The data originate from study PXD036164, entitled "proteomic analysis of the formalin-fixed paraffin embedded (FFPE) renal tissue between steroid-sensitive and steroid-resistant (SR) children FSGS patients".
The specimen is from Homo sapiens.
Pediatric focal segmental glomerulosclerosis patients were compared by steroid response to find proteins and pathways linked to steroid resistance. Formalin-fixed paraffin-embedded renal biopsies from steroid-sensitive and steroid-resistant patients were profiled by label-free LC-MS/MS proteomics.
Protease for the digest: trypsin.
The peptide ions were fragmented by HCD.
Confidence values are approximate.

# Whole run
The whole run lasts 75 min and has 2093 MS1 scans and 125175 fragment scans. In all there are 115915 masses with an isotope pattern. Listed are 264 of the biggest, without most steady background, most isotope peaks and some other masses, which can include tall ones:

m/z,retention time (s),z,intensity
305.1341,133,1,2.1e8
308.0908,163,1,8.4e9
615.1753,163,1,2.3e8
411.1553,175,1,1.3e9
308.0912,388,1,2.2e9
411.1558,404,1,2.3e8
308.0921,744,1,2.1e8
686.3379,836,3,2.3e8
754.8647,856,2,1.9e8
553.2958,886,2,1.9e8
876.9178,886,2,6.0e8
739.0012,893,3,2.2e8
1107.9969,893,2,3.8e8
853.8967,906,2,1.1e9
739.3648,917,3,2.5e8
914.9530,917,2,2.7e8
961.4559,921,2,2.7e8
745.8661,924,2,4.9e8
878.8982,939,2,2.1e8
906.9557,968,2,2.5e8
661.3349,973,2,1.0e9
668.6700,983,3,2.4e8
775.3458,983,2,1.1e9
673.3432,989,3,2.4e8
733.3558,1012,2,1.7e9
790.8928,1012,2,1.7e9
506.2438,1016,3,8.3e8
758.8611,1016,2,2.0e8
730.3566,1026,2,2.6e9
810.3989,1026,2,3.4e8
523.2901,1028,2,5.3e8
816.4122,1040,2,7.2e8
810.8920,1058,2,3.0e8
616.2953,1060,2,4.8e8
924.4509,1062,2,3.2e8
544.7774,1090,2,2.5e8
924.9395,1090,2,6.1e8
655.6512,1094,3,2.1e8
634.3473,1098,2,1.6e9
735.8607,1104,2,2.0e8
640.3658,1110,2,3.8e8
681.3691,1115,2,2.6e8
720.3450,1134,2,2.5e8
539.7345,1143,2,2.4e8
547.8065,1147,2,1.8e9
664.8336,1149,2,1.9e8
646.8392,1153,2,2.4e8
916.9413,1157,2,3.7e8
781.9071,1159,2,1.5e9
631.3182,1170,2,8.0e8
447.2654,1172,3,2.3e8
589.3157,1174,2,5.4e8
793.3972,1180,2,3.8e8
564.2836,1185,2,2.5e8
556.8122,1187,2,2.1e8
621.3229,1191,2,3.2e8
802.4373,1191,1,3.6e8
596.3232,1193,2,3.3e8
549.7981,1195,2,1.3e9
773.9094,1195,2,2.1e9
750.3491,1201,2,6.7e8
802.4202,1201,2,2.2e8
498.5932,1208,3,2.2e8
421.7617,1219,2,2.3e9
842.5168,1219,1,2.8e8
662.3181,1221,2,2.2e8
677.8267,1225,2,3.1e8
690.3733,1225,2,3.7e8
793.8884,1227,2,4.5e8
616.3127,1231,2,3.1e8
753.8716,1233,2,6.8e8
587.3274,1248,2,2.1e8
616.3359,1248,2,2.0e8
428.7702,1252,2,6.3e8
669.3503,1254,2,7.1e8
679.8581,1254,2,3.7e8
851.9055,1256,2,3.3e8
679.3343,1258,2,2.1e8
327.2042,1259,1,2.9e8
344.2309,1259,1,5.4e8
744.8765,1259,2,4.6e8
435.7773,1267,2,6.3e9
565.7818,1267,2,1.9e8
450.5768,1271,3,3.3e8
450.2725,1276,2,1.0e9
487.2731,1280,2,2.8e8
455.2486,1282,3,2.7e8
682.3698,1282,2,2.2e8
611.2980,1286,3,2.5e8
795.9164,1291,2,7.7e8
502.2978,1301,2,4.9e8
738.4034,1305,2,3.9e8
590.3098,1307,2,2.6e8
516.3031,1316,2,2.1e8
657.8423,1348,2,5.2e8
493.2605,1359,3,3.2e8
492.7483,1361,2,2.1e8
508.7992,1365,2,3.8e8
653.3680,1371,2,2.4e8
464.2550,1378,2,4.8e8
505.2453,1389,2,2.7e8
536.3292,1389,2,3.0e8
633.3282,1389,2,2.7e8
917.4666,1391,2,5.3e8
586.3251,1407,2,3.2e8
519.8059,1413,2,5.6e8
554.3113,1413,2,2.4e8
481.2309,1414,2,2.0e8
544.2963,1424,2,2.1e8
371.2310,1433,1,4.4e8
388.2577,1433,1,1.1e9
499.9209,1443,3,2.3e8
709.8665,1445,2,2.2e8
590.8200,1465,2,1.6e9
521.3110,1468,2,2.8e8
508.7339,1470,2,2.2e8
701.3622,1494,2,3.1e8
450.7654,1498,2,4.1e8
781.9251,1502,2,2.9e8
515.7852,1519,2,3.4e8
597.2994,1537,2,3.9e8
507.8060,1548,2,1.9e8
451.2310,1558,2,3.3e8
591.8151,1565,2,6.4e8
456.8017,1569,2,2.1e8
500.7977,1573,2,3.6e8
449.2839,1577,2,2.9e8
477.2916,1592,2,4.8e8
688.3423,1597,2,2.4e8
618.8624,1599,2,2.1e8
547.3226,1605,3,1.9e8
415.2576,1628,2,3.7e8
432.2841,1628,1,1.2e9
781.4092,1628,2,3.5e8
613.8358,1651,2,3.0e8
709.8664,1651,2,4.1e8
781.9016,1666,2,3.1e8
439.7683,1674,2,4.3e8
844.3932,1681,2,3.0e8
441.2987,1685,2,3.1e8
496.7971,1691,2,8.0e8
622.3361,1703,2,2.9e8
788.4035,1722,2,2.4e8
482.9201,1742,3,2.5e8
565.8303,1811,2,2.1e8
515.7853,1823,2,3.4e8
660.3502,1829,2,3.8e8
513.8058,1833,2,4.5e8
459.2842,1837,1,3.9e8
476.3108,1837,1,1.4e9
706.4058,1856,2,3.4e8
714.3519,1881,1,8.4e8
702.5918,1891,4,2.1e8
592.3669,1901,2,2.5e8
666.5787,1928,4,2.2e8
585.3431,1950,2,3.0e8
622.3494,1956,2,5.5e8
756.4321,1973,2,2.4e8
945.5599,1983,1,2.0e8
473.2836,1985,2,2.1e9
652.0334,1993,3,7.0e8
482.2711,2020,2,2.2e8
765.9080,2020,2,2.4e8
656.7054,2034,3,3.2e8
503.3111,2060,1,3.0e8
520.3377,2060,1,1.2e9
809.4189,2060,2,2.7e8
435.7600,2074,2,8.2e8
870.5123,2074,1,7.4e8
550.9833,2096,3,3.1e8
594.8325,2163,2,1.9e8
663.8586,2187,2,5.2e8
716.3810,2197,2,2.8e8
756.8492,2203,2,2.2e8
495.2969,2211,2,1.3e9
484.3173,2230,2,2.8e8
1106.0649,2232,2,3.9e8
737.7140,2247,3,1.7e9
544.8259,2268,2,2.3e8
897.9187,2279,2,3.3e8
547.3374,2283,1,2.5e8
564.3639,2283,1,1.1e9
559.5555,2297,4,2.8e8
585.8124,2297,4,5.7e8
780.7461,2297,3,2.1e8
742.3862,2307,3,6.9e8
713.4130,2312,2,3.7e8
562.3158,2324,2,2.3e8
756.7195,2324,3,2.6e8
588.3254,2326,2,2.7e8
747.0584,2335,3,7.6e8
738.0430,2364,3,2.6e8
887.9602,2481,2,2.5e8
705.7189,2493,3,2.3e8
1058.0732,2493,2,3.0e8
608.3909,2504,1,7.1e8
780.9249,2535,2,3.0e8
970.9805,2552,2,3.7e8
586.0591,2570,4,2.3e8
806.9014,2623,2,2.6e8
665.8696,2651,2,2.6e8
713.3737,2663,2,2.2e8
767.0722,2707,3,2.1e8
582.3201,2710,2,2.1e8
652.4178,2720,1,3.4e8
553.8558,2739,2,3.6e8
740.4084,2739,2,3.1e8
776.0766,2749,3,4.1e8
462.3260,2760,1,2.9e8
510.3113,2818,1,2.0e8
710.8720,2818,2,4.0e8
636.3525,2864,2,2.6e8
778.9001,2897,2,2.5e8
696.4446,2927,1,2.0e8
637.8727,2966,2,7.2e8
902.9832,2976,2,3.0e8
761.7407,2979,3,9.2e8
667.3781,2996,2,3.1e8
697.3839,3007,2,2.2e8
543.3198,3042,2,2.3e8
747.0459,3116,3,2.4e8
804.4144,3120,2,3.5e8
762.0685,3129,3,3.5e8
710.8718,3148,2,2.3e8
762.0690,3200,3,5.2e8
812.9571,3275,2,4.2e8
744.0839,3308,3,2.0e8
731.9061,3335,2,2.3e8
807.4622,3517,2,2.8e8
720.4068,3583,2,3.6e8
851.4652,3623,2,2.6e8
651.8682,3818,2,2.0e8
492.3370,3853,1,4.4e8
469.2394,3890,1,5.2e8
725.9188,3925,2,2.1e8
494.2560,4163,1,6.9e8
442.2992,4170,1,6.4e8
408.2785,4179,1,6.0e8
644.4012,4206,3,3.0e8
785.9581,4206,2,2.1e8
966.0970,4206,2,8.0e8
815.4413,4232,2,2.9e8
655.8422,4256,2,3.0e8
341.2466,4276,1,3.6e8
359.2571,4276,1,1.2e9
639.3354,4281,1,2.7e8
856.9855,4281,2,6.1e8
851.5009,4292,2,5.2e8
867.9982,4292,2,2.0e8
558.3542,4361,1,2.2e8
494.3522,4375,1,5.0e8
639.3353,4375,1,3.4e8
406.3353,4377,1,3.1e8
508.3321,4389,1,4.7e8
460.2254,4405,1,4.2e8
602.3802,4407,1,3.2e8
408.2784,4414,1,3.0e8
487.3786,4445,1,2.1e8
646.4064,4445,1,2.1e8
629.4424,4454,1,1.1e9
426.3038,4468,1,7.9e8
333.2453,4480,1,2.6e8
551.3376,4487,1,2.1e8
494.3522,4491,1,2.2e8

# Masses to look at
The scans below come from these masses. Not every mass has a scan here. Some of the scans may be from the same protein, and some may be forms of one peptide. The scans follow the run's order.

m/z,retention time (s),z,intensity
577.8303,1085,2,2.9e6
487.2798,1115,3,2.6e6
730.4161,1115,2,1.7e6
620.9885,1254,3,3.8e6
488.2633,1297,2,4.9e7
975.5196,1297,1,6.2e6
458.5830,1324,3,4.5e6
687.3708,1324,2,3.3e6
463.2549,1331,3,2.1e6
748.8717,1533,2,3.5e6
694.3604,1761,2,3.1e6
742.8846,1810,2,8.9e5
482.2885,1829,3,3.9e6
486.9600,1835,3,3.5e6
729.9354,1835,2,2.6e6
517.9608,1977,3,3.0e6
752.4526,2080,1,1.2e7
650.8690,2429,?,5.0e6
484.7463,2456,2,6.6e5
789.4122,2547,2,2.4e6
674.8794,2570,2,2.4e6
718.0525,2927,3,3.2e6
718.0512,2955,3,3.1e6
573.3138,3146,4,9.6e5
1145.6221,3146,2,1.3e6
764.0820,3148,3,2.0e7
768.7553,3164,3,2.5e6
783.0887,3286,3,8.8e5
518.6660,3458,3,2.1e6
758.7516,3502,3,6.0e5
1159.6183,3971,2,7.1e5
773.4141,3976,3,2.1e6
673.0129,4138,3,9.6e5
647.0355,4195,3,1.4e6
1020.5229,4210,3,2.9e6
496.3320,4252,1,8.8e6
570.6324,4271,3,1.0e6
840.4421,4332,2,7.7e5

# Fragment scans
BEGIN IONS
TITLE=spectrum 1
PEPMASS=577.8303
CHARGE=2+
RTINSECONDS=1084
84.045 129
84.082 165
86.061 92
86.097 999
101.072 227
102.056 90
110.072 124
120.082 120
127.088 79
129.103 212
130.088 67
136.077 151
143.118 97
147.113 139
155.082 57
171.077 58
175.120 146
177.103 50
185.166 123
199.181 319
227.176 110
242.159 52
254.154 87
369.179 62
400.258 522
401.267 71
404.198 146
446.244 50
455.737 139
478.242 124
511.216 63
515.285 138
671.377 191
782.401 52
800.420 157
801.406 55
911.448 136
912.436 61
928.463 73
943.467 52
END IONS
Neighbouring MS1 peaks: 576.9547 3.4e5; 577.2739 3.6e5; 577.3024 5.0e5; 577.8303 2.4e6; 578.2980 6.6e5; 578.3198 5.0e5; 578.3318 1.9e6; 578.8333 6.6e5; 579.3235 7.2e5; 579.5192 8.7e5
Ion assignments: y1 +K 147.113, y3 +PK[+27.9949] 400.258, y4 +D 515.285, y6 +GV 671.377, y7 +E 800.420, b2 +IL 227.176, y1-H2O 129.103, y1-NH3 130.088, y7-H2O 782.401, y8-NH3 911.448, y8-H2O^2+ 455.737, a2 199.181, internal DPK[+27.9949] 369.179, immonium E-H2O 84.045, immonium K-NH3 84.082, immonium L/I 86.097, immonium Q 101.072, immonium E 102.056
Interpretation: ILQEGVDPK[+27.9949]K, 0.90

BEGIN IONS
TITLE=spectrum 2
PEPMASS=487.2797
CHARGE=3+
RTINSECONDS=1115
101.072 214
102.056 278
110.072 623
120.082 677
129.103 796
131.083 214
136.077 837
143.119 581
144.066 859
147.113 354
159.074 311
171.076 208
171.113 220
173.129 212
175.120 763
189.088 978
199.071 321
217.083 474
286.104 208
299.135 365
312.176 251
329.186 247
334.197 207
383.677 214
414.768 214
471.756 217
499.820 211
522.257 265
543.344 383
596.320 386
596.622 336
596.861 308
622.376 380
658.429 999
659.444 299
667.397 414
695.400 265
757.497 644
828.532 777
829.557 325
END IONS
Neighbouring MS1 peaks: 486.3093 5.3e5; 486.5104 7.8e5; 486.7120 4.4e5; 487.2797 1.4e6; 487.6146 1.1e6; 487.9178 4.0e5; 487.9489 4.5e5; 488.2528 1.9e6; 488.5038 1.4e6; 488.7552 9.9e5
Ion assignments: y1 +K 147.113, y6 658.429, y7 +V 757.497, y8 +A 828.532, y8^2+ 414.768, y10^2+ +AV 499.820, y11^2+ +S 543.344, y13^2+ +SA 622.376, b2 +DT 217.083, y1-H2O 129.103, b2-H2O 199.071, b3-H2O 286.104, a2 189.088, internal ASAV 329.186, immonium Q 101.072
Interpretation: DTSASAVAVGLK[+28.0313]QGK, 0.85

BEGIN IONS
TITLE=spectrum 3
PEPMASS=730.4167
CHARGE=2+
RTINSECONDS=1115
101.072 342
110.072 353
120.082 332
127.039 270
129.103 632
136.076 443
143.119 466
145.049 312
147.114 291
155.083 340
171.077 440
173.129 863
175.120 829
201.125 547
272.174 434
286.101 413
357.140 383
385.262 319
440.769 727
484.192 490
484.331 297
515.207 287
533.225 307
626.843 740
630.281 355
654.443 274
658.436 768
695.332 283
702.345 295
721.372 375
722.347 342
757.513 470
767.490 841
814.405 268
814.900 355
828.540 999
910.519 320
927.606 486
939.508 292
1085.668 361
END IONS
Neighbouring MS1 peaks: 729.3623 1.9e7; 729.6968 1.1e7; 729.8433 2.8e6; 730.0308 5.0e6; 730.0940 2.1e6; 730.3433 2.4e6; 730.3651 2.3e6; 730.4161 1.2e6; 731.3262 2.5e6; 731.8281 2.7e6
Ion assignments: y1 +K 147.114, y6 658.436, y7 +V 757.513, y8 +A 828.540, y9 +V 927.606, y11 +SA 1085.668, b6 533.225, y1-H2O 129.103, b3-H2O 286.101, b4-H2O 357.140, b6-H2O 515.207, immonium Q 101.072
Interpretation: DTSASAVAVGLK[+28.0313]QGK, 0.35

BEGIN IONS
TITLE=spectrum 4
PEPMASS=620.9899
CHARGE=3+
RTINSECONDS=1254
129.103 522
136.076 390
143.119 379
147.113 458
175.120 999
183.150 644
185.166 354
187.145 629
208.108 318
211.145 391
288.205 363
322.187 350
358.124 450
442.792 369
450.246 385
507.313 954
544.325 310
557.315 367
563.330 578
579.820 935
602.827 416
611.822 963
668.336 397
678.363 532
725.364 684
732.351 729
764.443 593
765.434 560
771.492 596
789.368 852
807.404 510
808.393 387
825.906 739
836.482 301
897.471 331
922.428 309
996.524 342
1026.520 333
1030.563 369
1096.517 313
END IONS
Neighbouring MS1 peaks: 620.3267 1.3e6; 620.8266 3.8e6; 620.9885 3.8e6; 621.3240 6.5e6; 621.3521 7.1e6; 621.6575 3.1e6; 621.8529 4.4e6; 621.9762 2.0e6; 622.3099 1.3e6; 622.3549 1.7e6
Ion assignments: y1 +R 175.120, y2 +F 322.187, y3 +Q 450.246, y4 +I 563.330, y5 +D 678.363, y6 +E 807.404, y7 +D 922.428, y14^2+ 825.906, b2 +LP 211.145, a2 183.150
Interpretation: LPPK[+14.0157]SEVSSDEDIQFR, 0.60; LPPKSE[+14.0157]VSSDEDIQFR, 0.20
Localization is not certain.

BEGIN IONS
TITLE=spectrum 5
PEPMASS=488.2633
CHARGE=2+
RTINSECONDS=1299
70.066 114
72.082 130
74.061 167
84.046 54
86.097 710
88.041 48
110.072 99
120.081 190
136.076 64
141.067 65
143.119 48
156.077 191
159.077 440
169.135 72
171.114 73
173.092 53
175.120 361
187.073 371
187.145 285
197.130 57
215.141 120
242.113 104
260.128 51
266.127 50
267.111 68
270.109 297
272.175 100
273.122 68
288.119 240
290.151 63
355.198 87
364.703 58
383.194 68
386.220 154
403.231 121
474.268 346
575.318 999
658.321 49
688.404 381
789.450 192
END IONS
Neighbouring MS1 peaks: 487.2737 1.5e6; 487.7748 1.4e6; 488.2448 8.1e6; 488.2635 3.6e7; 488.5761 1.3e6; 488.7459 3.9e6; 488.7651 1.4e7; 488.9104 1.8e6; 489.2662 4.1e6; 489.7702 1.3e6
Ion assignments: y1 +R 175.120, y2 +D 290.151, y3 +L 403.231, y4 +A 474.268, y5 +T 575.318, y6 +L 688.404, y7 +T 789.450, b2 +DA 187.073, b3 +T 288.119, y2-NH3 273.122, y7-H2O^2+ 386.220, b3-H2O 270.109, b4-H2O 383.194, a1 88.041, a2 159.077, a3 260.128, internal AT 173.092, internal TL-CO 187.145, internal TL-H2O 197.130, internal TL 215.141, immonium T 74.061, immonium L/I 86.097
Interpretation: DATLTALDR, 0.99

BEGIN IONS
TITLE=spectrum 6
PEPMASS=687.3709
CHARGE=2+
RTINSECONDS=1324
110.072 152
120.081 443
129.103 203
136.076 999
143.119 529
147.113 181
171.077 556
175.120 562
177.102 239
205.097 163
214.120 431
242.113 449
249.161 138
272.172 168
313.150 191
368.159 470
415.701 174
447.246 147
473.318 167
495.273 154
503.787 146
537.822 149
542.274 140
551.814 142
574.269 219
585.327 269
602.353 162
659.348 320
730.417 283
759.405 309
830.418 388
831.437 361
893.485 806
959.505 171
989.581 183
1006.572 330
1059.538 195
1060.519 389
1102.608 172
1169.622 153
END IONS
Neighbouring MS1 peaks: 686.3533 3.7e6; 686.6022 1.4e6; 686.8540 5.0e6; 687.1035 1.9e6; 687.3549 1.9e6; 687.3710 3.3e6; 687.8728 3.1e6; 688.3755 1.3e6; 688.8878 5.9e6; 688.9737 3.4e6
Ion assignments: y1 +R 175.120, y4 +GVK[+14.0157] 473.318, y5 +E 602.353, y6 +Q 730.417, y7 +Y 893.485, y7^2+ 447.246, y8 +I 1006.572, y8^2+ 503.787, y9 +Y 1169.622, y9^2+ 585.327, b2 +GF 205.097, b3 +Y 368.159, y8-NH3^2+ 495.273, a2 177.102, immonium F 120.081, immonium Y 136.076
Interpretation: GFYIYQEGVK[+14.0157]R, 0.85

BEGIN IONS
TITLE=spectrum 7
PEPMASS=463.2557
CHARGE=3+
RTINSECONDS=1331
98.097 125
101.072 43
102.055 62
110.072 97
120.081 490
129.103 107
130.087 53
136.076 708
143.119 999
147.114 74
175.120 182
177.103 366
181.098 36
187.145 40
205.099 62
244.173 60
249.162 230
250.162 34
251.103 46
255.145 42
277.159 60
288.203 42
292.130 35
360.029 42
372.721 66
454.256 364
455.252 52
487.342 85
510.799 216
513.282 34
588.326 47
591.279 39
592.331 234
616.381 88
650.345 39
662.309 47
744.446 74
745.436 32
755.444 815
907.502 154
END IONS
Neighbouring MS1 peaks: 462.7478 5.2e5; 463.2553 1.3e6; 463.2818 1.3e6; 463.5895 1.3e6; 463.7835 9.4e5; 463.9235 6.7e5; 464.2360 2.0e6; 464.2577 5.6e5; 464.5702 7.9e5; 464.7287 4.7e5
Relative to scan 6, the neutral mass is about 14.02 Da heavier. Shared peaks include that scan's b2 and y1. Shifted by that mass, divided by the ion's charge: that scan's y4 to 487.342, y5 to 616.381, y6 to 744.446, y7 to 907.502, y7^2+ to 454.256.
Ion assignments: y1 +R 175.120, y4 +GVK[+28.0313] 487.342, y4^2+ 244.173, y5 +E 616.381, y6 +Q 744.446, y6^2+ 372.721, y7 +Y 907.502, y7^2+ 454.256, y8^2+ +I 510.799, y9^2+ +Y 592.331, b2 +GF 205.099, a2 177.103, internal YI-CO 249.162, internal YI 277.159, internal YQ 292.130, immonium Q 101.072, immonium E 102.055, immonium F 120.081, immonium Y 136.076
Interpretation: GFYIYQEGVK[+28.0313]R, 0.85

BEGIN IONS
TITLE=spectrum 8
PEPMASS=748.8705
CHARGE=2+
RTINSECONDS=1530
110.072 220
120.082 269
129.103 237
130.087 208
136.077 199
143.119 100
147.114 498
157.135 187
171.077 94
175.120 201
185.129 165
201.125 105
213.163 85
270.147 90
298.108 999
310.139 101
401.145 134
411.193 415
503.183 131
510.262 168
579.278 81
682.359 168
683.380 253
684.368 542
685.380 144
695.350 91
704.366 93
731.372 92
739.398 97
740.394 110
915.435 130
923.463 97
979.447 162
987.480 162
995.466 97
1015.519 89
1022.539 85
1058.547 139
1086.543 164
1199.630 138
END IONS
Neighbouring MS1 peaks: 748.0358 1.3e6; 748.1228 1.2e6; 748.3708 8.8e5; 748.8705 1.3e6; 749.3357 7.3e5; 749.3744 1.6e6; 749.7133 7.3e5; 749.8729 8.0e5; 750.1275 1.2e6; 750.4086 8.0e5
Ion assignments: y1 +K 147.114, y2 +C[+47.9847] 298.108, y3 +L 411.193, y4 +V 510.262, y6 +GQ 695.350, y8 +YH 995.466, b2 +AL 185.129, b9 987.480, b10 +V 1086.543, b11 +L 1199.630, y1-H2O 129.103, y1-NH3 130.087, a2 157.135, a10 1058.547, internal VL 213.163, immonium H 110.072, immonium Y 136.077
Interpretation: ALM[+15.9949]GLYHGQVLC[+47.9847]K, 0.90

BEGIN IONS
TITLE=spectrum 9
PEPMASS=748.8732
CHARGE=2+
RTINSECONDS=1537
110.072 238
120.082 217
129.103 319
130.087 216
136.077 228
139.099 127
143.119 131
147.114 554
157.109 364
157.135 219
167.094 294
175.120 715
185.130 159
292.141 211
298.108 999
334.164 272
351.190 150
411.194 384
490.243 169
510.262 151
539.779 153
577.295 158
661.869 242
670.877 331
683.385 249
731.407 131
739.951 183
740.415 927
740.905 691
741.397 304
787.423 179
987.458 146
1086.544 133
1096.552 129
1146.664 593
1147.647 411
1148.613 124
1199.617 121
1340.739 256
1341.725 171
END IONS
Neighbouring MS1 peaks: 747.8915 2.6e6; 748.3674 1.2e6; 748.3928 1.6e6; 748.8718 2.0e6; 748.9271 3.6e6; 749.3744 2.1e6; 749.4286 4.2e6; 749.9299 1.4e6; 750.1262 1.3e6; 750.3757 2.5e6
Ion assignments: y1 +K 147.114, y2 +C[+47.9847] 298.108, y3 +L 411.194, y4 +V 510.262, b2 +AL 185.130, b10 1086.544, b11 +L 1199.617, y1-H2O 129.103, y1-NH3 130.087, a2 157.135, immonium H 110.072, immonium Y 136.077
Interpretation: ALM[+15.9949]GLYHGQVLC[+47.9847]K, 0.40

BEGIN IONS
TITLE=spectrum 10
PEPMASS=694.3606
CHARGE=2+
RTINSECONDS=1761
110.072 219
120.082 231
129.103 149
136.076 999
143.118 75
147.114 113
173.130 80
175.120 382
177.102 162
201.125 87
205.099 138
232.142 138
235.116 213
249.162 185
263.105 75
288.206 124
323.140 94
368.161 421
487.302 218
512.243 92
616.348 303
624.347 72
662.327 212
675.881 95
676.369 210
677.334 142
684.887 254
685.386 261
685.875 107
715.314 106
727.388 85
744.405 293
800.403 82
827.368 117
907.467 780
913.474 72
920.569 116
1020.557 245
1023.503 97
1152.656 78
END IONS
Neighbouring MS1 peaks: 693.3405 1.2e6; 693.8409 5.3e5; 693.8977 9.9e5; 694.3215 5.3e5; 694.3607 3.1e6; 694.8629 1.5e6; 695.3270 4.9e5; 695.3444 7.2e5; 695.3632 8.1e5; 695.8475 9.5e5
Against scan 6, this peptide measures about 13.98 Da heavier. The peaks in common include scan 6's b2, b3 and y1. Moved by the same mass: scan 6's y4 to 487.302, y6 to 744.405, y7 to 907.467, y8 to 1020.557.
Ion assignments: y1 +R 175.120, y4 +GVK[+27.9949] 487.302, y5 +E 616.348, y6 +Q 744.405, y7 +Y 907.467, y8 +I 1020.557, b2 +GF 205.099, b3 +Y 368.161, y6-NH3 727.388, a2 177.102, immonium F 120.082, immonium Y 136.076
Interpretation: GFYIYQEGVK[+27.9949]R, 0.90

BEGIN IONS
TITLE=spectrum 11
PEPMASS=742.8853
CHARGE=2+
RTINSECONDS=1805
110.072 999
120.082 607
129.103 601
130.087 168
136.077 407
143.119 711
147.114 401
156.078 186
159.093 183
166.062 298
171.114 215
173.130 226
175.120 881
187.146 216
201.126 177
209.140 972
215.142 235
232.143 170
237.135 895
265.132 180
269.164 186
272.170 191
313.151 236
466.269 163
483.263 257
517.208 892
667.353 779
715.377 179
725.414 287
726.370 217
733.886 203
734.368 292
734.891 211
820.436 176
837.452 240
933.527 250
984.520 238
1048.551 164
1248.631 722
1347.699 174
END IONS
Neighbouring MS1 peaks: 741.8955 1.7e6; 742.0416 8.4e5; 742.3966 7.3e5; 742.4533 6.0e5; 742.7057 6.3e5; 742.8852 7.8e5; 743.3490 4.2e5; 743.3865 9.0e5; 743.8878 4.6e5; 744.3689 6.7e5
Ion assignments: y1 +R 175.120, y7 820.436, y8 +L 933.527, y9 +D 1048.551, y11 +AE 1248.631, y12 +V 1347.699, b2 +HV 237.135, a2 209.140, precursor-H2O^2+ 733.886, precursor-NH3^2+ 734.368, internal VA-CO 143.119, internal VA 171.114, immonium H 110.072, immonium F 120.082
Interpretation: HVAEDLGK[+27.9949]VFGER, 0.85

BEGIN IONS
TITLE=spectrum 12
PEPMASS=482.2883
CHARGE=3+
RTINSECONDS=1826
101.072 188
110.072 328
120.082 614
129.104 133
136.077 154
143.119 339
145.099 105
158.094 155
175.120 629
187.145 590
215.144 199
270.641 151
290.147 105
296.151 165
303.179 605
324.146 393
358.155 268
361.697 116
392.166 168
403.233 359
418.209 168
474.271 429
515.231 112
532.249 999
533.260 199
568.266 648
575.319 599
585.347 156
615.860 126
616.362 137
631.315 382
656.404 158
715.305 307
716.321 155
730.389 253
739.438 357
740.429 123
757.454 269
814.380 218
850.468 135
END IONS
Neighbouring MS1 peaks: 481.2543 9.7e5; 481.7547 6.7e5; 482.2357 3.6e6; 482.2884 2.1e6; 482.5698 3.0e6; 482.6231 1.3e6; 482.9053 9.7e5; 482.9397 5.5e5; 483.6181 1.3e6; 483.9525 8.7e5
Compared with scan 5, the neutral mass is about 469.33 Da heavier. Recurring here: that scan's y1, y2, y3, y4 and y5. Shifted by that mass: scan 5's b2 to 656.404 (b6 here), b3 to 757.454 (b7 here).
Ion assignments: y1 +R 175.120, y2 +D 290.147, y3 +L 403.233, y4 +A 474.271, y5 +T 575.319, y11^2+ 615.860, b6 656.404, b7 +T 757.454, y1-NH3 158.094, b7-H2O 739.438, b7-NH3 740.429, a2 187.145, y11^2+ 13C 616.362
Interpretation: TILK[+14.0157]DATLTALDR, 0.65; TILKD[+14.0157]ATLTALDR, 0.20
Localization is not certain.

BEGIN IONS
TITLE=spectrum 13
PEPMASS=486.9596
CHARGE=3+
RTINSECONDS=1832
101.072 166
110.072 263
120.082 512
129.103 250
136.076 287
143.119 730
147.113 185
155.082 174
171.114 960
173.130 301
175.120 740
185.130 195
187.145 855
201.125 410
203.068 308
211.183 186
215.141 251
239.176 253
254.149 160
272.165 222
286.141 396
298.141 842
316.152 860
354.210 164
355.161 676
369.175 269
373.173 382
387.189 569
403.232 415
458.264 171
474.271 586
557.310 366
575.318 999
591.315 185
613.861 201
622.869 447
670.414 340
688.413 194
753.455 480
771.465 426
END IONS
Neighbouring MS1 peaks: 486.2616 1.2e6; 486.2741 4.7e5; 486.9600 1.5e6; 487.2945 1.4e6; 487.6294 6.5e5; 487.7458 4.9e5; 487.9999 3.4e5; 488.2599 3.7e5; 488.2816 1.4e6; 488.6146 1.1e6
Relative to scan 5, this peptide measures about 483.34 Da heavier. Recurring here: scan 5's y1, y3, y4 and y5. Moved by the same mass: that scan's b2 to 670.414 (b6 here), b3 to 771.465 (b7 here).
Ion assignments: y1 +R 175.120, y3 +LD 403.232, y4 +A 474.271, y5 +T 575.318, y11^2+ 622.869, b2 +TI 215.141, b6 670.414, b7 +T 771.465, y5-H2O 557.310, y11-H2O^2+ 613.861, b7-H2O 753.455, a2 187.145
Interpretation: TILK[+28.0313]DATLTALDR, 0.85

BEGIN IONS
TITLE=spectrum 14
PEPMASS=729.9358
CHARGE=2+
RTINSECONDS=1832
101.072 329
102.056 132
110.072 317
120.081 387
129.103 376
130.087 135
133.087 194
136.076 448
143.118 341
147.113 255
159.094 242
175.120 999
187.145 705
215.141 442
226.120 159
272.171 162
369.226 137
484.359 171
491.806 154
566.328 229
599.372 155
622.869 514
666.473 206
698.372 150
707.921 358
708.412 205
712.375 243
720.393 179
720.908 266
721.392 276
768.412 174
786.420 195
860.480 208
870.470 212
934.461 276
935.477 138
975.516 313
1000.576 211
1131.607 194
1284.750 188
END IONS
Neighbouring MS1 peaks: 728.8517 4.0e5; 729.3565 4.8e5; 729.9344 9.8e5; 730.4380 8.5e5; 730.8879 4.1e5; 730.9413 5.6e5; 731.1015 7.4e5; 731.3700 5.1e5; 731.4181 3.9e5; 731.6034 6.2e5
Ion assignments: y1 +R 175.120, y8 860.480, y9 +D 975.516, y10^2+ +K[+28.0313] 566.328, y11^2+ +L 622.869, b2 +TI 215.141, b4 +LK[+28.0313] 484.359, b12 1284.750, a2 187.145
Interpretation: TILK[+28.0313]DATLTALDR, 0.40

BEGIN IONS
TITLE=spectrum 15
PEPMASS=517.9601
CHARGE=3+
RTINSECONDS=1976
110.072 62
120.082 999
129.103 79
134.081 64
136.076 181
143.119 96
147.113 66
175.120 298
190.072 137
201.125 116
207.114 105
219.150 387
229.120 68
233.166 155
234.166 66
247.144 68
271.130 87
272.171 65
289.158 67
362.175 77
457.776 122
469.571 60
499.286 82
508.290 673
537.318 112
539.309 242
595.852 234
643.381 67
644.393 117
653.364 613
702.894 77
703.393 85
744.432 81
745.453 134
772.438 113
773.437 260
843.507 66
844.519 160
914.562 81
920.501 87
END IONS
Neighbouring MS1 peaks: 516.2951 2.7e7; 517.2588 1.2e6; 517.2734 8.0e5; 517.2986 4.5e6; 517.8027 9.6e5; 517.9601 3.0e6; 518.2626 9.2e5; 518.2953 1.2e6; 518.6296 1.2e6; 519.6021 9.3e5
Ion assignments: y1 +R 175.120, y8^2+ 457.776, y9^2+ +Y 539.309, y10^2+ +L 595.852, y11^2+ +D 653.364, y12^2+ +V 702.894, b2 +FV 247.144, b3 +D 362.175, a2 219.150, internal DL-CO 201.125, internal DL 229.120, immonium F 120.082, immonium Y 136.076, y12^2+ 13C 703.393
Interpretation: FVDLYGAQK[+28.0313]IVDR, 0.80

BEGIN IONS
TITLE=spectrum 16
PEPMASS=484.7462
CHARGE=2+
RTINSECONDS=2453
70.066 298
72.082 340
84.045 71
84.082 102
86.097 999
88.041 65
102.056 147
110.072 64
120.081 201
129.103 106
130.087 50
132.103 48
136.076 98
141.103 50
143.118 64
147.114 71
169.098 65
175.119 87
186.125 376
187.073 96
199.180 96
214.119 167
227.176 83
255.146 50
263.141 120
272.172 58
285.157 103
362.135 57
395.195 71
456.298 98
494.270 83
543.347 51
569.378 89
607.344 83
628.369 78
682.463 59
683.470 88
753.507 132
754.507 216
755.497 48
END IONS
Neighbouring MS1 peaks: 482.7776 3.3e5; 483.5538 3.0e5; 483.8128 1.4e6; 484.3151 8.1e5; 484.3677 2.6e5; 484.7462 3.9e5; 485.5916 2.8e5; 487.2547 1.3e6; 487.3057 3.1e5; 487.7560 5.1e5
Ion assignments: y1 +K 147.114, y3 +M[+15.9949]T 395.195, y4 +V 494.270, y5 +L 607.344, b3 +[+27.9949]-FGE 362.135, y1-H2O 129.103, y1-NH3 130.087, y5-CH4SO 543.347, immonium V 72.082, immonium E-H2O 84.045, immonium K-NH3 84.082, immonium L/I 86.097, immonium E 102.056, immonium F 120.081
Interpretation: [+27.9949]-FGELVM[+15.9949]TK, 0.55

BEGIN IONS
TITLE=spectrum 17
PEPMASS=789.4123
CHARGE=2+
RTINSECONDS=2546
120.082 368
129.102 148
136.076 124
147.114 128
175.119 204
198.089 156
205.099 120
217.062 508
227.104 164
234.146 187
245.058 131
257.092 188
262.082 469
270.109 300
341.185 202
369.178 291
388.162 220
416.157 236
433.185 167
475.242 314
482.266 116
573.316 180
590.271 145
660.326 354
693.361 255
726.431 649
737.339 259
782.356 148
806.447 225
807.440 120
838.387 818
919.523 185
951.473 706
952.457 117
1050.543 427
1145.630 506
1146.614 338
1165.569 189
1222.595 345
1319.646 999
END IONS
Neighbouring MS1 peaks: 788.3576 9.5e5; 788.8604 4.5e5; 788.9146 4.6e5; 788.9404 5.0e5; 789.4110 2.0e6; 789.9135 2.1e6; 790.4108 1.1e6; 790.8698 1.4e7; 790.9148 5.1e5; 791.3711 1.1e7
Ion assignments: y1 +K 147.114, y2 +S 234.146, y6 693.361, y7 +L 806.447, y8 +L 919.523, y10 +PE 1145.630, y10^2+ 573.316, b2 +FG 205.099, b5 +GGN 433.185, y1-H2O 129.102, b5-NH3 416.157, immonium F 120.082
Interpretation: FGGGNPELLTQMVSK, 0.99

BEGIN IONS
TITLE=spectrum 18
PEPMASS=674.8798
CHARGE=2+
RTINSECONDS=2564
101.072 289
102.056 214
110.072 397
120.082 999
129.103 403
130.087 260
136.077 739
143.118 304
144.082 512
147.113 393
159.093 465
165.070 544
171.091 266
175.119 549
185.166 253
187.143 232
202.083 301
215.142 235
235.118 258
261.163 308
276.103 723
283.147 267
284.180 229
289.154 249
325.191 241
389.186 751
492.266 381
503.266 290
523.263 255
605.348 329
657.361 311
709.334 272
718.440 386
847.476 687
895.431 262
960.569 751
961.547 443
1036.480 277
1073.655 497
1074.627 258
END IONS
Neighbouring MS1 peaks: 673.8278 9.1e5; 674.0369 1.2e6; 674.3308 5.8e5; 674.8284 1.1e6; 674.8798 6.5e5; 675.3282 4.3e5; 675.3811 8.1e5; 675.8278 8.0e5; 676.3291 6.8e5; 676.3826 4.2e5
Ion assignments: y1 +K 147.113, y4 +TTE[+14.0157] 492.266, y5 +I 605.348, y6 +I 718.440, y7 +E 847.476, y8 +L 960.569, y9 +L 1073.655, b2 +M[+15.9949]Q 276.103, b3 +L 389.186, y1-H2O 129.103, y1-NH3 130.087, b3-CH4SO 325.191, immonium Q 101.072, immonium E 102.056
Interpretation: M[+15.9949]QLLEIITTE[+14.0157]K, 0.85

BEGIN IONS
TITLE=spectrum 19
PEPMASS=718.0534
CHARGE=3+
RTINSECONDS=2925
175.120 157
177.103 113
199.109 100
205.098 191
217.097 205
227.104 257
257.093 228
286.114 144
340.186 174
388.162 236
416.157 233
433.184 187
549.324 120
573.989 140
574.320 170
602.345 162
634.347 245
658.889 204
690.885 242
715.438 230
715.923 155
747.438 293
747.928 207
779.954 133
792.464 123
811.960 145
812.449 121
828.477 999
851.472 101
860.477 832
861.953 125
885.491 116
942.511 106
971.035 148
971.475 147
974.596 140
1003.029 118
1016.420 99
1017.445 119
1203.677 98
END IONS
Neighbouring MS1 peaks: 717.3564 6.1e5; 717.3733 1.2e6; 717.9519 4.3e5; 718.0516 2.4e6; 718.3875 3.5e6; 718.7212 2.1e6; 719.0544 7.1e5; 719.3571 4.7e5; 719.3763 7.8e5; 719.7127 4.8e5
Compared with scan 17, this peptide measures about 574.33 Da heavier. Shared peaks include that scan's b2 and b5. Moved by the same mass, divided by the ion's charge: scan 17's y10^2+ to 860.477 (y15^2+ here).
Ion assignments: y1 +R 175.120, y5 549.324, y7 +SK[+28.0313] 792.464, y11^2+ 634.347, y12^2+ +L 690.885, y13^2+ +L 747.438, y14^2+ +E 811.960, y15^2+ +P 860.477, y19^2+ 1003.029, b2 +FG 205.098, b5 +GGN 433.184, y11-CH4SO^2+ 602.345, y12-CH4SO^2+ 658.889, y13-CH4SO^2+ 715.438, y14-CH4SO^2+ 779.954, y15-CH4SO^2+ 828.477, y15-H2O^2+ 851.472, y19-CH4SO^2+ 971.035, b5-NH3 416.157, a2 177.103, internal GGGN 286.114, internal PEL 340.186
Interpretation: FGGGNPELLTQM[+15.9949]VSK[+28.0313]GFLGR, 0.85

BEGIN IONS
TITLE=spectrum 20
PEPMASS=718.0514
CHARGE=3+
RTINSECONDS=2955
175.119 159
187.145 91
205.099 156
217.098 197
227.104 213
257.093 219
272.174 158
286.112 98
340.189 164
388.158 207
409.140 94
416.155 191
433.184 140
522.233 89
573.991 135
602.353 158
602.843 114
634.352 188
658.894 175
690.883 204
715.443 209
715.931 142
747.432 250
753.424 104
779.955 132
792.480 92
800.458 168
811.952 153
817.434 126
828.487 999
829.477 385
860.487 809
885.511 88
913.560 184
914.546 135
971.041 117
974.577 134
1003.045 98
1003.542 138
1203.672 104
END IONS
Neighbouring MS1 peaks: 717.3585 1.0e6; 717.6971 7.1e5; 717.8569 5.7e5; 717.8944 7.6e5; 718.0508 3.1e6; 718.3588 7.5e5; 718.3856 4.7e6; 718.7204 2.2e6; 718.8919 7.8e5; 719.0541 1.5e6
Ion assignments: y1 +R 175.119, y7 792.480, y11^2+ 634.352, y12^2+ +L 690.883, y13^2+ +L 747.432, y14^2+ +E 811.952, y15^2+ +P 860.487, y19^2+ 1003.045, b2 +FG 205.099, b5 +GGN 433.184, y9-CH4SO 974.577, y11-CH4SO^2+ 602.353, y12-CH4SO^2+ 658.894, y14-CH4SO^2+ 779.955, y15-CH4SO^2+ 828.487, y19-CH4SO^2+ 971.041, b5-NH3 416.155, internal PEL 340.189, y19^2+ 13C 1003.542
Interpretation: FGGGNPELLTQM[+15.9949]VSK[+28.0313]GFLGR, 0.35

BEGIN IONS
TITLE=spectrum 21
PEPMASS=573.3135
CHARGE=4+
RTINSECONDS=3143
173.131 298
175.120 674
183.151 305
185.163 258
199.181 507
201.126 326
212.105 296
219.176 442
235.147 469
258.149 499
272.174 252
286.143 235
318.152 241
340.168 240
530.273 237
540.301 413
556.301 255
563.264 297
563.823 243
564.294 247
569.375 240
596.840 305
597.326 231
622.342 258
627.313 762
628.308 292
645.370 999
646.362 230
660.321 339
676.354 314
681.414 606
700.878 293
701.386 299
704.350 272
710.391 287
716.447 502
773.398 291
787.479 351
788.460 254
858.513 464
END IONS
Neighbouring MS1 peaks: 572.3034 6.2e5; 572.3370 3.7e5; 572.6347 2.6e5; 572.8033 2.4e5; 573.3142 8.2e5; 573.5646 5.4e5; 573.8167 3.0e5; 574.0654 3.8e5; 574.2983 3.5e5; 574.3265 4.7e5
Ion assignments: y1 +R 175.120, y5 627.313, y10^2+ 540.301, y11^2+ +L 596.840, y12^2+ +P 645.370, b3 +M[+15.9949]GL 318.152, b7 773.398, y13-H2O^2+ 700.878, y13-NH3^2+ 701.386, internal GPG 212.105
Interpretation: M[+15.9949]GLVDQLVEPLGPGLKPPEER, 0.90

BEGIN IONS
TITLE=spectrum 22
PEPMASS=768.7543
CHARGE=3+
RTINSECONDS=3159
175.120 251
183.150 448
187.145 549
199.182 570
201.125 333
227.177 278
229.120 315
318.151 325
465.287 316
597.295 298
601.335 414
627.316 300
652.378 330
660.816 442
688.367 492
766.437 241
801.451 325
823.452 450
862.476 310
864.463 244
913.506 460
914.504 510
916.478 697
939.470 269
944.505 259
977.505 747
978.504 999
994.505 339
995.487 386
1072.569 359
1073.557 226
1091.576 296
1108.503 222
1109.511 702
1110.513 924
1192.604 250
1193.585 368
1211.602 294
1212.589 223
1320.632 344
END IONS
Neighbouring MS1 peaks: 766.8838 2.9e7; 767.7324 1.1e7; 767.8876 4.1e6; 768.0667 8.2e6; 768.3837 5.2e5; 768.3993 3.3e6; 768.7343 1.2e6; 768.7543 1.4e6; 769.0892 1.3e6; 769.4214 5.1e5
Ion assignments: y1 +R 175.120, y5 627.316, y12^2+ 652.378, y14^2+ +VE 766.437, b3 +M[+15.9949]GL 318.151
Interpretation: M[+15.9949]GLVDQLVEPLGPGLK[+14.0157]PPEER, 0.35; EVLPEHVSVLQGVDLSPDITR via the M+1 peak, 0.30
The fragments do not clearly separate these candidates.

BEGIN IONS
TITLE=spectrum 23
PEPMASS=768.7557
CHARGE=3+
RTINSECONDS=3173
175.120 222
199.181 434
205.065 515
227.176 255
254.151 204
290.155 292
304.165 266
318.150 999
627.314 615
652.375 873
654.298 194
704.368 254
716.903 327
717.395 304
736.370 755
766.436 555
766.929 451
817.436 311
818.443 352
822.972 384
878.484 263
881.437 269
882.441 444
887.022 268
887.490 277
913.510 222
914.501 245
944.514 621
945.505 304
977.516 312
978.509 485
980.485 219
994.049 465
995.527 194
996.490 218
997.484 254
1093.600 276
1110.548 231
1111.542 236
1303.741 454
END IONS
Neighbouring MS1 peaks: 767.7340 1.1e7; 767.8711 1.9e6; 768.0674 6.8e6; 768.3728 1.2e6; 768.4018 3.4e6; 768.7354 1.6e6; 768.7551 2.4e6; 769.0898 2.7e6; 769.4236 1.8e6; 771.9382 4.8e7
Relative to scan 21, this peptide measures about 14.02 Da heavier. Shared peaks include scan 21's b3, y1 and y5. Shifted by that mass, divided by the ion's charge: scan 21's y12^2+ to 652.375.
Ion assignments: y1 +R 175.120, y2 +E 304.165, y5 +PPE 627.314, y10 1093.600, y12 +PL 1303.741, y12^2+ 652.375, y13^2+ +E 716.903, y14^2+ +V 766.436, y15^2+ +L 822.972, y17^2+ +DQ 944.514, y18^2+ +V 994.049, b2 +M[+15.9949]G 205.065, b3 +L 318.150, y16-NH3^2+ 878.484, b3-CH4SO 254.151, a3 290.155
Interpretation: M[+15.9949]GLVDQLVEPLGPGLK[+14.0157]PPEER, 0.80

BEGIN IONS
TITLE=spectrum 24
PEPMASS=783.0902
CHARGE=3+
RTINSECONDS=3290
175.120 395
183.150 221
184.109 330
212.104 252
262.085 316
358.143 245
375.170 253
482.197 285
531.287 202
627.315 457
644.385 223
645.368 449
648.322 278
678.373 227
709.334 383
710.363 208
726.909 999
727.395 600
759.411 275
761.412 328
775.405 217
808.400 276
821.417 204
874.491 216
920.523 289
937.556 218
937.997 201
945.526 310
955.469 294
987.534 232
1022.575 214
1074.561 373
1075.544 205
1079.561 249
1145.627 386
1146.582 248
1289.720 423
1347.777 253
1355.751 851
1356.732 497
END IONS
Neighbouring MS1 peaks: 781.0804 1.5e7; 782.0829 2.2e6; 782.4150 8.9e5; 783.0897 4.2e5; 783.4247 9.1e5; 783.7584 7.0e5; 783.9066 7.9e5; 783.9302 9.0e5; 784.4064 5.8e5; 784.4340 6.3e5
Ion assignments: y1 +R 175.120, y5 627.315, y9 1022.575, y12 +PLG 1289.720, y12^2+ 645.368, y14^2+ +VE 759.411, b2 +[+57.0215]-M[+15.9949]G 262.085, b3 +L 375.170, y10-H2O^2+ 531.287, internal GPG 212.104
Interpretation: [+57.0215]-M[+15.9949]GLVDQLVEPLGPGLKPPEER, 0.35

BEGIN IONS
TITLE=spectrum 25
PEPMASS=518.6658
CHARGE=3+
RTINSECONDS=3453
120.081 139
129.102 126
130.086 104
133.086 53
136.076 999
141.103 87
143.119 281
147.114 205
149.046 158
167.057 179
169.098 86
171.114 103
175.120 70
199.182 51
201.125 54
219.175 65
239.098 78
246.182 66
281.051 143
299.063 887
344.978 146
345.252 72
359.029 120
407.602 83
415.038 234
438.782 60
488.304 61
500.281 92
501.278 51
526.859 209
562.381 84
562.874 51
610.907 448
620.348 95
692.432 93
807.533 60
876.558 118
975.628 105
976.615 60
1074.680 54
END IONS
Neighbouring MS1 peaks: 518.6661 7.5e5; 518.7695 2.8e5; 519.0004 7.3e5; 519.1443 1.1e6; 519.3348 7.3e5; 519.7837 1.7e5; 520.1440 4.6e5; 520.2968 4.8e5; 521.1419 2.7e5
Ion assignments: y1 +K 147.114, y2 +V 246.182, y3 +V 345.252, y9^2+ 526.859, y10^2+ +A 562.381, y11^2+ +P 610.907, y12^2+ +Y 692.432, b2 +GL 171.114, y1-H2O 129.102, y1-NH3 130.086, a2 143.119, internal PA-CO 141.103, internal PA 169.098, immonium Y 136.076
Interpretation: GLYPAPLK[+28.0313]IIDVVK, 0.70

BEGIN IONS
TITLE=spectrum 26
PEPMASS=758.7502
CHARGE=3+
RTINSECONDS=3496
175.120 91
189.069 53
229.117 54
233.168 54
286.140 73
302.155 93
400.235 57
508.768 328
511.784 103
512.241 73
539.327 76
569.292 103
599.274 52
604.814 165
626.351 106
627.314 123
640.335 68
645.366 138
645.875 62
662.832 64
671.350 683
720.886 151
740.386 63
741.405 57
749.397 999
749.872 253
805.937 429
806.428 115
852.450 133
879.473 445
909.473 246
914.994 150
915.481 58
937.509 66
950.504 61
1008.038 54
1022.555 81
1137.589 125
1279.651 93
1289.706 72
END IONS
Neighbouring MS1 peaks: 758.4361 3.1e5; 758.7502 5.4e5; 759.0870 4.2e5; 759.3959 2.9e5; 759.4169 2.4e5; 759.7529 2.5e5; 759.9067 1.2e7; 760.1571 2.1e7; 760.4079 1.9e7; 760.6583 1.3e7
Compared with scan 21, this peptide measures about 16.00 Da lighter. Recurring here: that scan's y1, y5 and y12^2+. Shifted by that mass: scan 21's b3 to 302.155.
Ion assignments: y1 +R 175.120, y5 627.314, y9 1022.555, y9^2+ 511.784, y12 +PLG 1289.706, y12^2+ 645.366, y17^2+ 937.509, b2 +MG 189.069, b3 +L 302.155, y4-H2O 512.241
Interpretation: MGLVDQLVEPLGPGLKPPEER, 0.90

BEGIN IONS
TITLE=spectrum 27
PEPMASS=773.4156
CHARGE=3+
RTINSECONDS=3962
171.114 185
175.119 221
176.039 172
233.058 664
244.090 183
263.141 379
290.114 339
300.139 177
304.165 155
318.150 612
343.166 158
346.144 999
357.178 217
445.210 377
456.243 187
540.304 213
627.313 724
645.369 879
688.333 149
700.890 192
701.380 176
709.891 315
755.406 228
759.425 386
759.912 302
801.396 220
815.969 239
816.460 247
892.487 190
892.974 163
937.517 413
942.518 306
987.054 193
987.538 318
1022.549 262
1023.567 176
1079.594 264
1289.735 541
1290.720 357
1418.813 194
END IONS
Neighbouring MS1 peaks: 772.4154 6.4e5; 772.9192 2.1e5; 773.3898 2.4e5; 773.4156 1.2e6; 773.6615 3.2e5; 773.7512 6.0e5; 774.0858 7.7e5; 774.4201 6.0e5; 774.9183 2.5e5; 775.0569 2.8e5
Against scan 21, this peptide measures about 28.00 Da heavier. Recurring here: that scan's y1, y5, y10^2+ and y12^2+. Shifted by that mass: scan 21's b3 to 346.144, b7 to 801.396.
Ion assignments: y1 +R 175.119, y2 +E 304.165, y5 +PPE 627.313, y6 +K 755.406, y9 +PGL 1022.549, y10 +G 1079.594, y10^2+ 540.304, y12 +PL 1289.735, y12^2+ 645.369, y13^2+ +E 709.891, y14^2+ +V 759.425, y15^2+ +L 815.969, y17^2+ +DQ 937.517, y18^2+ +V 987.054, b1 +[+27.9949]-M[+15.9949] 176.039, b2 +G 233.058, b3 +L 346.144, b4 +V 445.210, b7 +DQL 801.396, y13-H2O^2+ 700.890, y13-NH3^2+ 701.380, a3 318.150, internal GL 171.114, internal VDQ 343.166, internal DQL 357.178
Interpretation: [+27.9949]-M[+15.9949]GLVDQLVEPLGPGLKPPEER, 0.90

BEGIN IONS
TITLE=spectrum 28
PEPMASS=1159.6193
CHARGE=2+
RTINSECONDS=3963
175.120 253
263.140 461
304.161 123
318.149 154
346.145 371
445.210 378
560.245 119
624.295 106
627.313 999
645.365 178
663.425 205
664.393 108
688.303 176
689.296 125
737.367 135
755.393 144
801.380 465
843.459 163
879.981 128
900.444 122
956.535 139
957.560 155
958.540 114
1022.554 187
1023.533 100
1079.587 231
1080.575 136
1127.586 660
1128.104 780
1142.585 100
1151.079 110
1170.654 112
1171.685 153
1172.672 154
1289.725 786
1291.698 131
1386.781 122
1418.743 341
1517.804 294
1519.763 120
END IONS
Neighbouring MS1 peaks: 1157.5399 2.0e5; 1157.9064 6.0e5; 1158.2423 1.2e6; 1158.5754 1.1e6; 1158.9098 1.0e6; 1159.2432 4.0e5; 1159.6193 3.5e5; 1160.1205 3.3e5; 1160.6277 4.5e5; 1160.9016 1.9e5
Same neutral mass as scan 27, in a different charge state and at about the same time. Shared peaks include that scan's y1, y2, y5, y6, y9, y10, y12 and y12^2+.
Ion assignments: y1 +R 175.120, y2 +E 304.161, y5 +PPE 627.313, y6 +K 755.393, y9 +PGL 1022.554, y10 +G 1079.587, y12 +PL 1289.725, y12^2+ 645.365, y13 +E 1418.743, y14 +V 1517.804, y16^2+ +QL 879.981, b3 +[+27.9949]-M[+15.9949]GL 346.145, b4 +V 445.210, b5 +D 560.245, b6 +Q 688.303, b7 +L 801.380, b8 +V 900.444, b6-CH4SO 624.295, a3 318.149, precursor-NH3^2+ 1151.079
Interpretation: [+27.9949]-M[+15.9949]GLVDQLVEPLGPGLKPPEER, 0.90

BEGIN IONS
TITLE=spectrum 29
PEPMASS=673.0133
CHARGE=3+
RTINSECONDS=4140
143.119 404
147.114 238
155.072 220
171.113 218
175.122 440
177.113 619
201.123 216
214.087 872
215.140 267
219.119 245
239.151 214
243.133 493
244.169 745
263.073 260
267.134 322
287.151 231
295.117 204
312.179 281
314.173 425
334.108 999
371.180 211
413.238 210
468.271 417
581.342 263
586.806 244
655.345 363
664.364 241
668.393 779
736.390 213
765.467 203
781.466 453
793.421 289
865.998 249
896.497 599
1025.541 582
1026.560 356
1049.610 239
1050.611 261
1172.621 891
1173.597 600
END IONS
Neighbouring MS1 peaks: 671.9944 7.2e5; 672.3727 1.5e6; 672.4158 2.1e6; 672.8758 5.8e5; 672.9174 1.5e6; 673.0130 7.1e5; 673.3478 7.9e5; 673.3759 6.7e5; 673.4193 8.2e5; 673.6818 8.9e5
Ion assignments: y1 +R 175.122, y2 +H 312.179, y3 +K[+27.9949] 468.271, y4 +L 581.342, y5 +S 668.393, y6 +L 781.466, y7 +D 896.497, y8 +E 1025.541, y9 +F 1172.621, y9^2+ 586.806, y12^2+ +EAV 736.390, b3 +ADM[+15.9949] 334.108, internal IEA 314.173, internal VIEA 413.238
Interpretation: ADM[+15.9949]VIEAVFEDLSLK[+27.9949]HR, 0.90

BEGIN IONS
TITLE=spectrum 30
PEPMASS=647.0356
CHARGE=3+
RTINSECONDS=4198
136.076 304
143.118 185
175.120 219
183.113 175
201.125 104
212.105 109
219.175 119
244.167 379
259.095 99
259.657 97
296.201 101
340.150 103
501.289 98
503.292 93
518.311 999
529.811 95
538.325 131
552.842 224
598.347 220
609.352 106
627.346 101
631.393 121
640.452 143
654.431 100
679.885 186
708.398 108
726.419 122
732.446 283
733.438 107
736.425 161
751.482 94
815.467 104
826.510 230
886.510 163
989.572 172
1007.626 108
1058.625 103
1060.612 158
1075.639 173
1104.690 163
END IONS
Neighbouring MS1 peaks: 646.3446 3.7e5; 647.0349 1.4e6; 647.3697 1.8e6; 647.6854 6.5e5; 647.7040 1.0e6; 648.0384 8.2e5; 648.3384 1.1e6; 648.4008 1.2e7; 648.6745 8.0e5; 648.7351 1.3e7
Ion assignments: y1 +R 175.120, y4 +PFV 518.311, y4^2+ 259.657, y5 +I 631.393, y6 +T 732.446, b8 826.510, b9 +Y 989.572, b10 +A 1060.612, y4-NH3 501.289, a2 143.118, immonium Y 136.076
Interpretation: GLVEK[+14.0157]LTAYAM[+15.9949]TIPFVR, 0.65; GLVE[+14.0157]KLTAYAM[+15.9949]TIPFVR, 0.25
Localization is not certain.

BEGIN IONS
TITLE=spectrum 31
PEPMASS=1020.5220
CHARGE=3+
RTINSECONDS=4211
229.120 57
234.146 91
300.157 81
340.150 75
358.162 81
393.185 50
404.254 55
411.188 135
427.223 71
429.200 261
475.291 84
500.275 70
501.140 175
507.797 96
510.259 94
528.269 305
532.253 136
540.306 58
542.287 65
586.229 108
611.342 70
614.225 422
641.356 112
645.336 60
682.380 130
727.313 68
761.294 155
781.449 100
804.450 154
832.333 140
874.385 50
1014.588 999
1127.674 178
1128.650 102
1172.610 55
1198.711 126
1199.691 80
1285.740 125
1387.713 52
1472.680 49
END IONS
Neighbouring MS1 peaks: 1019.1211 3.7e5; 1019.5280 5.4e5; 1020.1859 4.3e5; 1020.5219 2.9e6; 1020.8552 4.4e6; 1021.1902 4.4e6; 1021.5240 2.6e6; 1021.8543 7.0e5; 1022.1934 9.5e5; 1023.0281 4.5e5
Ion assignments: y2 +SK 234.146, y4 +AV 404.254, y5 +A 475.291, y8 +SEI 804.450, y10 +PI 1014.588, y10^2+ 507.797, y11 +L 1127.674, y12 +A 1198.711, y13 +S 1285.740, b2 +EV 229.120, b3 +E 358.162, b4 +A 429.200, b5 +V 528.269, b6 +I 641.356, b13 1472.680, b3-H2O 340.150, b4-H2O 411.188, b5-H2O 510.259, a5 500.275, internal VEA 300.157, internal PISE 427.223, internal PDHC[+47.9847] 501.140, internal PISEI 540.306, internal PISEIA 611.342, internal PDHC[+47.9847]I 614.225, internal PDHC[+47.9847]IF 761.294
Interpretation: EVEAVIPDHC[+47.9847]IFASNTSALPISEIAAVSK, 0.80

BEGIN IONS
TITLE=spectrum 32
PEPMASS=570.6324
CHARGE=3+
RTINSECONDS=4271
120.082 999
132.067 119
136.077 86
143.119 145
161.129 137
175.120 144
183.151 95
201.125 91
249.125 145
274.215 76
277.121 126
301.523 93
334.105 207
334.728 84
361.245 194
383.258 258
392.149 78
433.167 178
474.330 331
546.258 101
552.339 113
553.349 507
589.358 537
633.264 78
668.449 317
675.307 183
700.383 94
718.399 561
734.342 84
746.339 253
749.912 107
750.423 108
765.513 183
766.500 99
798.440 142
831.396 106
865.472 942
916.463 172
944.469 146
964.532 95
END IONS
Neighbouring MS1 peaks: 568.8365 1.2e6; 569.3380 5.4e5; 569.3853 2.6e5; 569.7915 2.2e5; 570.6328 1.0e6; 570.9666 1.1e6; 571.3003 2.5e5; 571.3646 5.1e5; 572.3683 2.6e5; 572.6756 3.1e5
Ion assignments: none
Interpretation: none found

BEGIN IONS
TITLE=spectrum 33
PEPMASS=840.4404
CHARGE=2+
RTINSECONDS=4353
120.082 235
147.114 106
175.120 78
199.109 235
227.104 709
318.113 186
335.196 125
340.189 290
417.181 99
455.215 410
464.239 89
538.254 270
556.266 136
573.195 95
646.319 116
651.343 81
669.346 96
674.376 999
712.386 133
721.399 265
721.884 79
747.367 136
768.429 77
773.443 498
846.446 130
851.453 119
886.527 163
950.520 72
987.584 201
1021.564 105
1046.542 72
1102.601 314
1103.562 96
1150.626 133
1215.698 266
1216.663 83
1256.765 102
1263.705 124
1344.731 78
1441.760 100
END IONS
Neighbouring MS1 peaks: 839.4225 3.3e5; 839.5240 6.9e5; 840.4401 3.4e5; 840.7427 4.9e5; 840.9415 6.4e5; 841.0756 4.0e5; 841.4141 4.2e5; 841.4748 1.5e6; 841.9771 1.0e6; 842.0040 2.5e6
Ion assignments: y1 +K 147.114, y7 851.453, y8 +V 950.520, y9 +A 1021.564, y11 +IE 1263.705, b3 +ADM 318.113, b4 +V 417.181, y12-H2O 1344.731, immonium F 120.082
Interpretation: ADMVIEAVFEDLSLK, 0.90

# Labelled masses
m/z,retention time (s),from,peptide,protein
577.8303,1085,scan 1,ILQEGVDPK[+27.9949]K,HADHA
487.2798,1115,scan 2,DTSASAVAVGLK[+28.0313]QGK,HADHA
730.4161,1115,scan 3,DTSASAVAVGLK[+28.0313]QGK (only a guess),"HADHA, if the peptide is right"
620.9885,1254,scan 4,LPPK[+14.0157]SEVSSDEDIQFR (site uncertain),HADHA
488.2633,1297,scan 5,DATLTALDR,HADHA
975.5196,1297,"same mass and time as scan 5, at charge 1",DATLTALDR,HADHA
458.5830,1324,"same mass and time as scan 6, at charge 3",GFYIYQEGVK[+14.0157]R,HADHA
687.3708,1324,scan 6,GFYIYQEGVK[+14.0157]R,HADHA
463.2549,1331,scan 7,GFYIYQEGVK[+28.0313]R,HADHA
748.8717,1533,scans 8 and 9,ALM[+15.9949]GLYHGQVLC[+47.9847]K,HADHA
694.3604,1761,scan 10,GFYIYQEGVK[+27.9949]R,HADHA
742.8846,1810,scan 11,HVAEDLGK[+27.9949]VFGER,HADHA
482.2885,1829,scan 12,TILK[+14.0157]DATLTALDR (site uncertain),HADHA
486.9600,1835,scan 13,TILK[+28.0313]DATLTALDR,HADHA
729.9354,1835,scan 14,TILK[+28.0313]DATLTALDR (only a guess),"HADHA, if the peptide is right"
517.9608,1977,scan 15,FVDLYGAQK[+28.0313]IVDR (uncertain),"HADHA, if the peptide is right"
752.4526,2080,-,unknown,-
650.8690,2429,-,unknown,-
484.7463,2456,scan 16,[+27.9949]-FGELVM[+15.9949]TK (uncertain),"HADHA, if the peptide is right"
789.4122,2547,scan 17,FGGGNPELLTQMVSK,HADHA
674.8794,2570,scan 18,M[+15.9949]QLLEIITTE[+14.0157]K,HADHA
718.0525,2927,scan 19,FGGGNPELLTQM[+15.9949]VSK[+28.0313]GFLGR,HADHA
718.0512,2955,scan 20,FGGGNPELLTQM[+15.9949]VSK[+28.0313]GFLGR (only a guess),"HADHA, if the peptide is right"
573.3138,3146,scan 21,M[+15.9949]GLVDQLVEPLGPGLKPPEER,HADHA
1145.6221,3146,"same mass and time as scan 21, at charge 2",M[+15.9949]GLVDQLVEPLGPGLKPPEER,HADHA
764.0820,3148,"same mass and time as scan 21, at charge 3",M[+15.9949]GLVDQLVEPLGPGLKPPEER,HADHA
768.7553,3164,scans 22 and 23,M[+15.9949]GLVDQLVEPLGPGLK[+14.0157]PPEER (uncertain),"HADHA, if the peptide is right"
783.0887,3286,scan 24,[+57.0215]-M[+15.9949]GLVDQLVEPLGPGLKPPEER (only a guess),"HADHA, if the peptide is right"
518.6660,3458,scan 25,GLYPAPLK[+28.0313]IIDVVK (uncertain),"HADHA, if the peptide is right"
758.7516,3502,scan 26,MGLVDQLVEPLGPGLKPPEER,HADHA
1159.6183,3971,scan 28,[+27.9949]-M[+15.9949]GLVDQLVEPLGPGLKPPEER,HADHA
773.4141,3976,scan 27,[+27.9949]-M[+15.9949]GLVDQLVEPLGPGLKPPEER,HADHA
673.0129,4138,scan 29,ADM[+15.9949]VIEAVFEDLSLK[+27.9949]HR,HADHA
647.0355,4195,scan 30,GLVEK[+14.0157]LTAYAM[+15.9949]TIPFVR (site uncertain),HADHA
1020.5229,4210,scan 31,EVEAVIPDHC[+47.9847]IFASNTSALPISEIAAVSK (uncertain),"HADHA, if the peptide is right"
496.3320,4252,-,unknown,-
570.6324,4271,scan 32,unknown,-
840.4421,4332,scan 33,ADMVIEAVFEDLSLK,HADHA

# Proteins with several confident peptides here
- Scans 1, 2, 4, 5, 6, 7, 8, 10, 11, 12, 13, 17, 18, 19, 21, 26, 27, 28, 29, 30 and 33: 15 peptides of Trifunctional enzyme subunit alpha, mitochondrial (HADHA, P40939). These scans cover residues 215-235, 263-279, 338-350, 387-399, 441-457, 506-516, 520-534, 561-570, 598-630, 635-645 and 661-676 of its 763 residues. Scans 3, 9, 14, 15, 16, 20, 22, 23, 24, 25 and 31 may belong here too.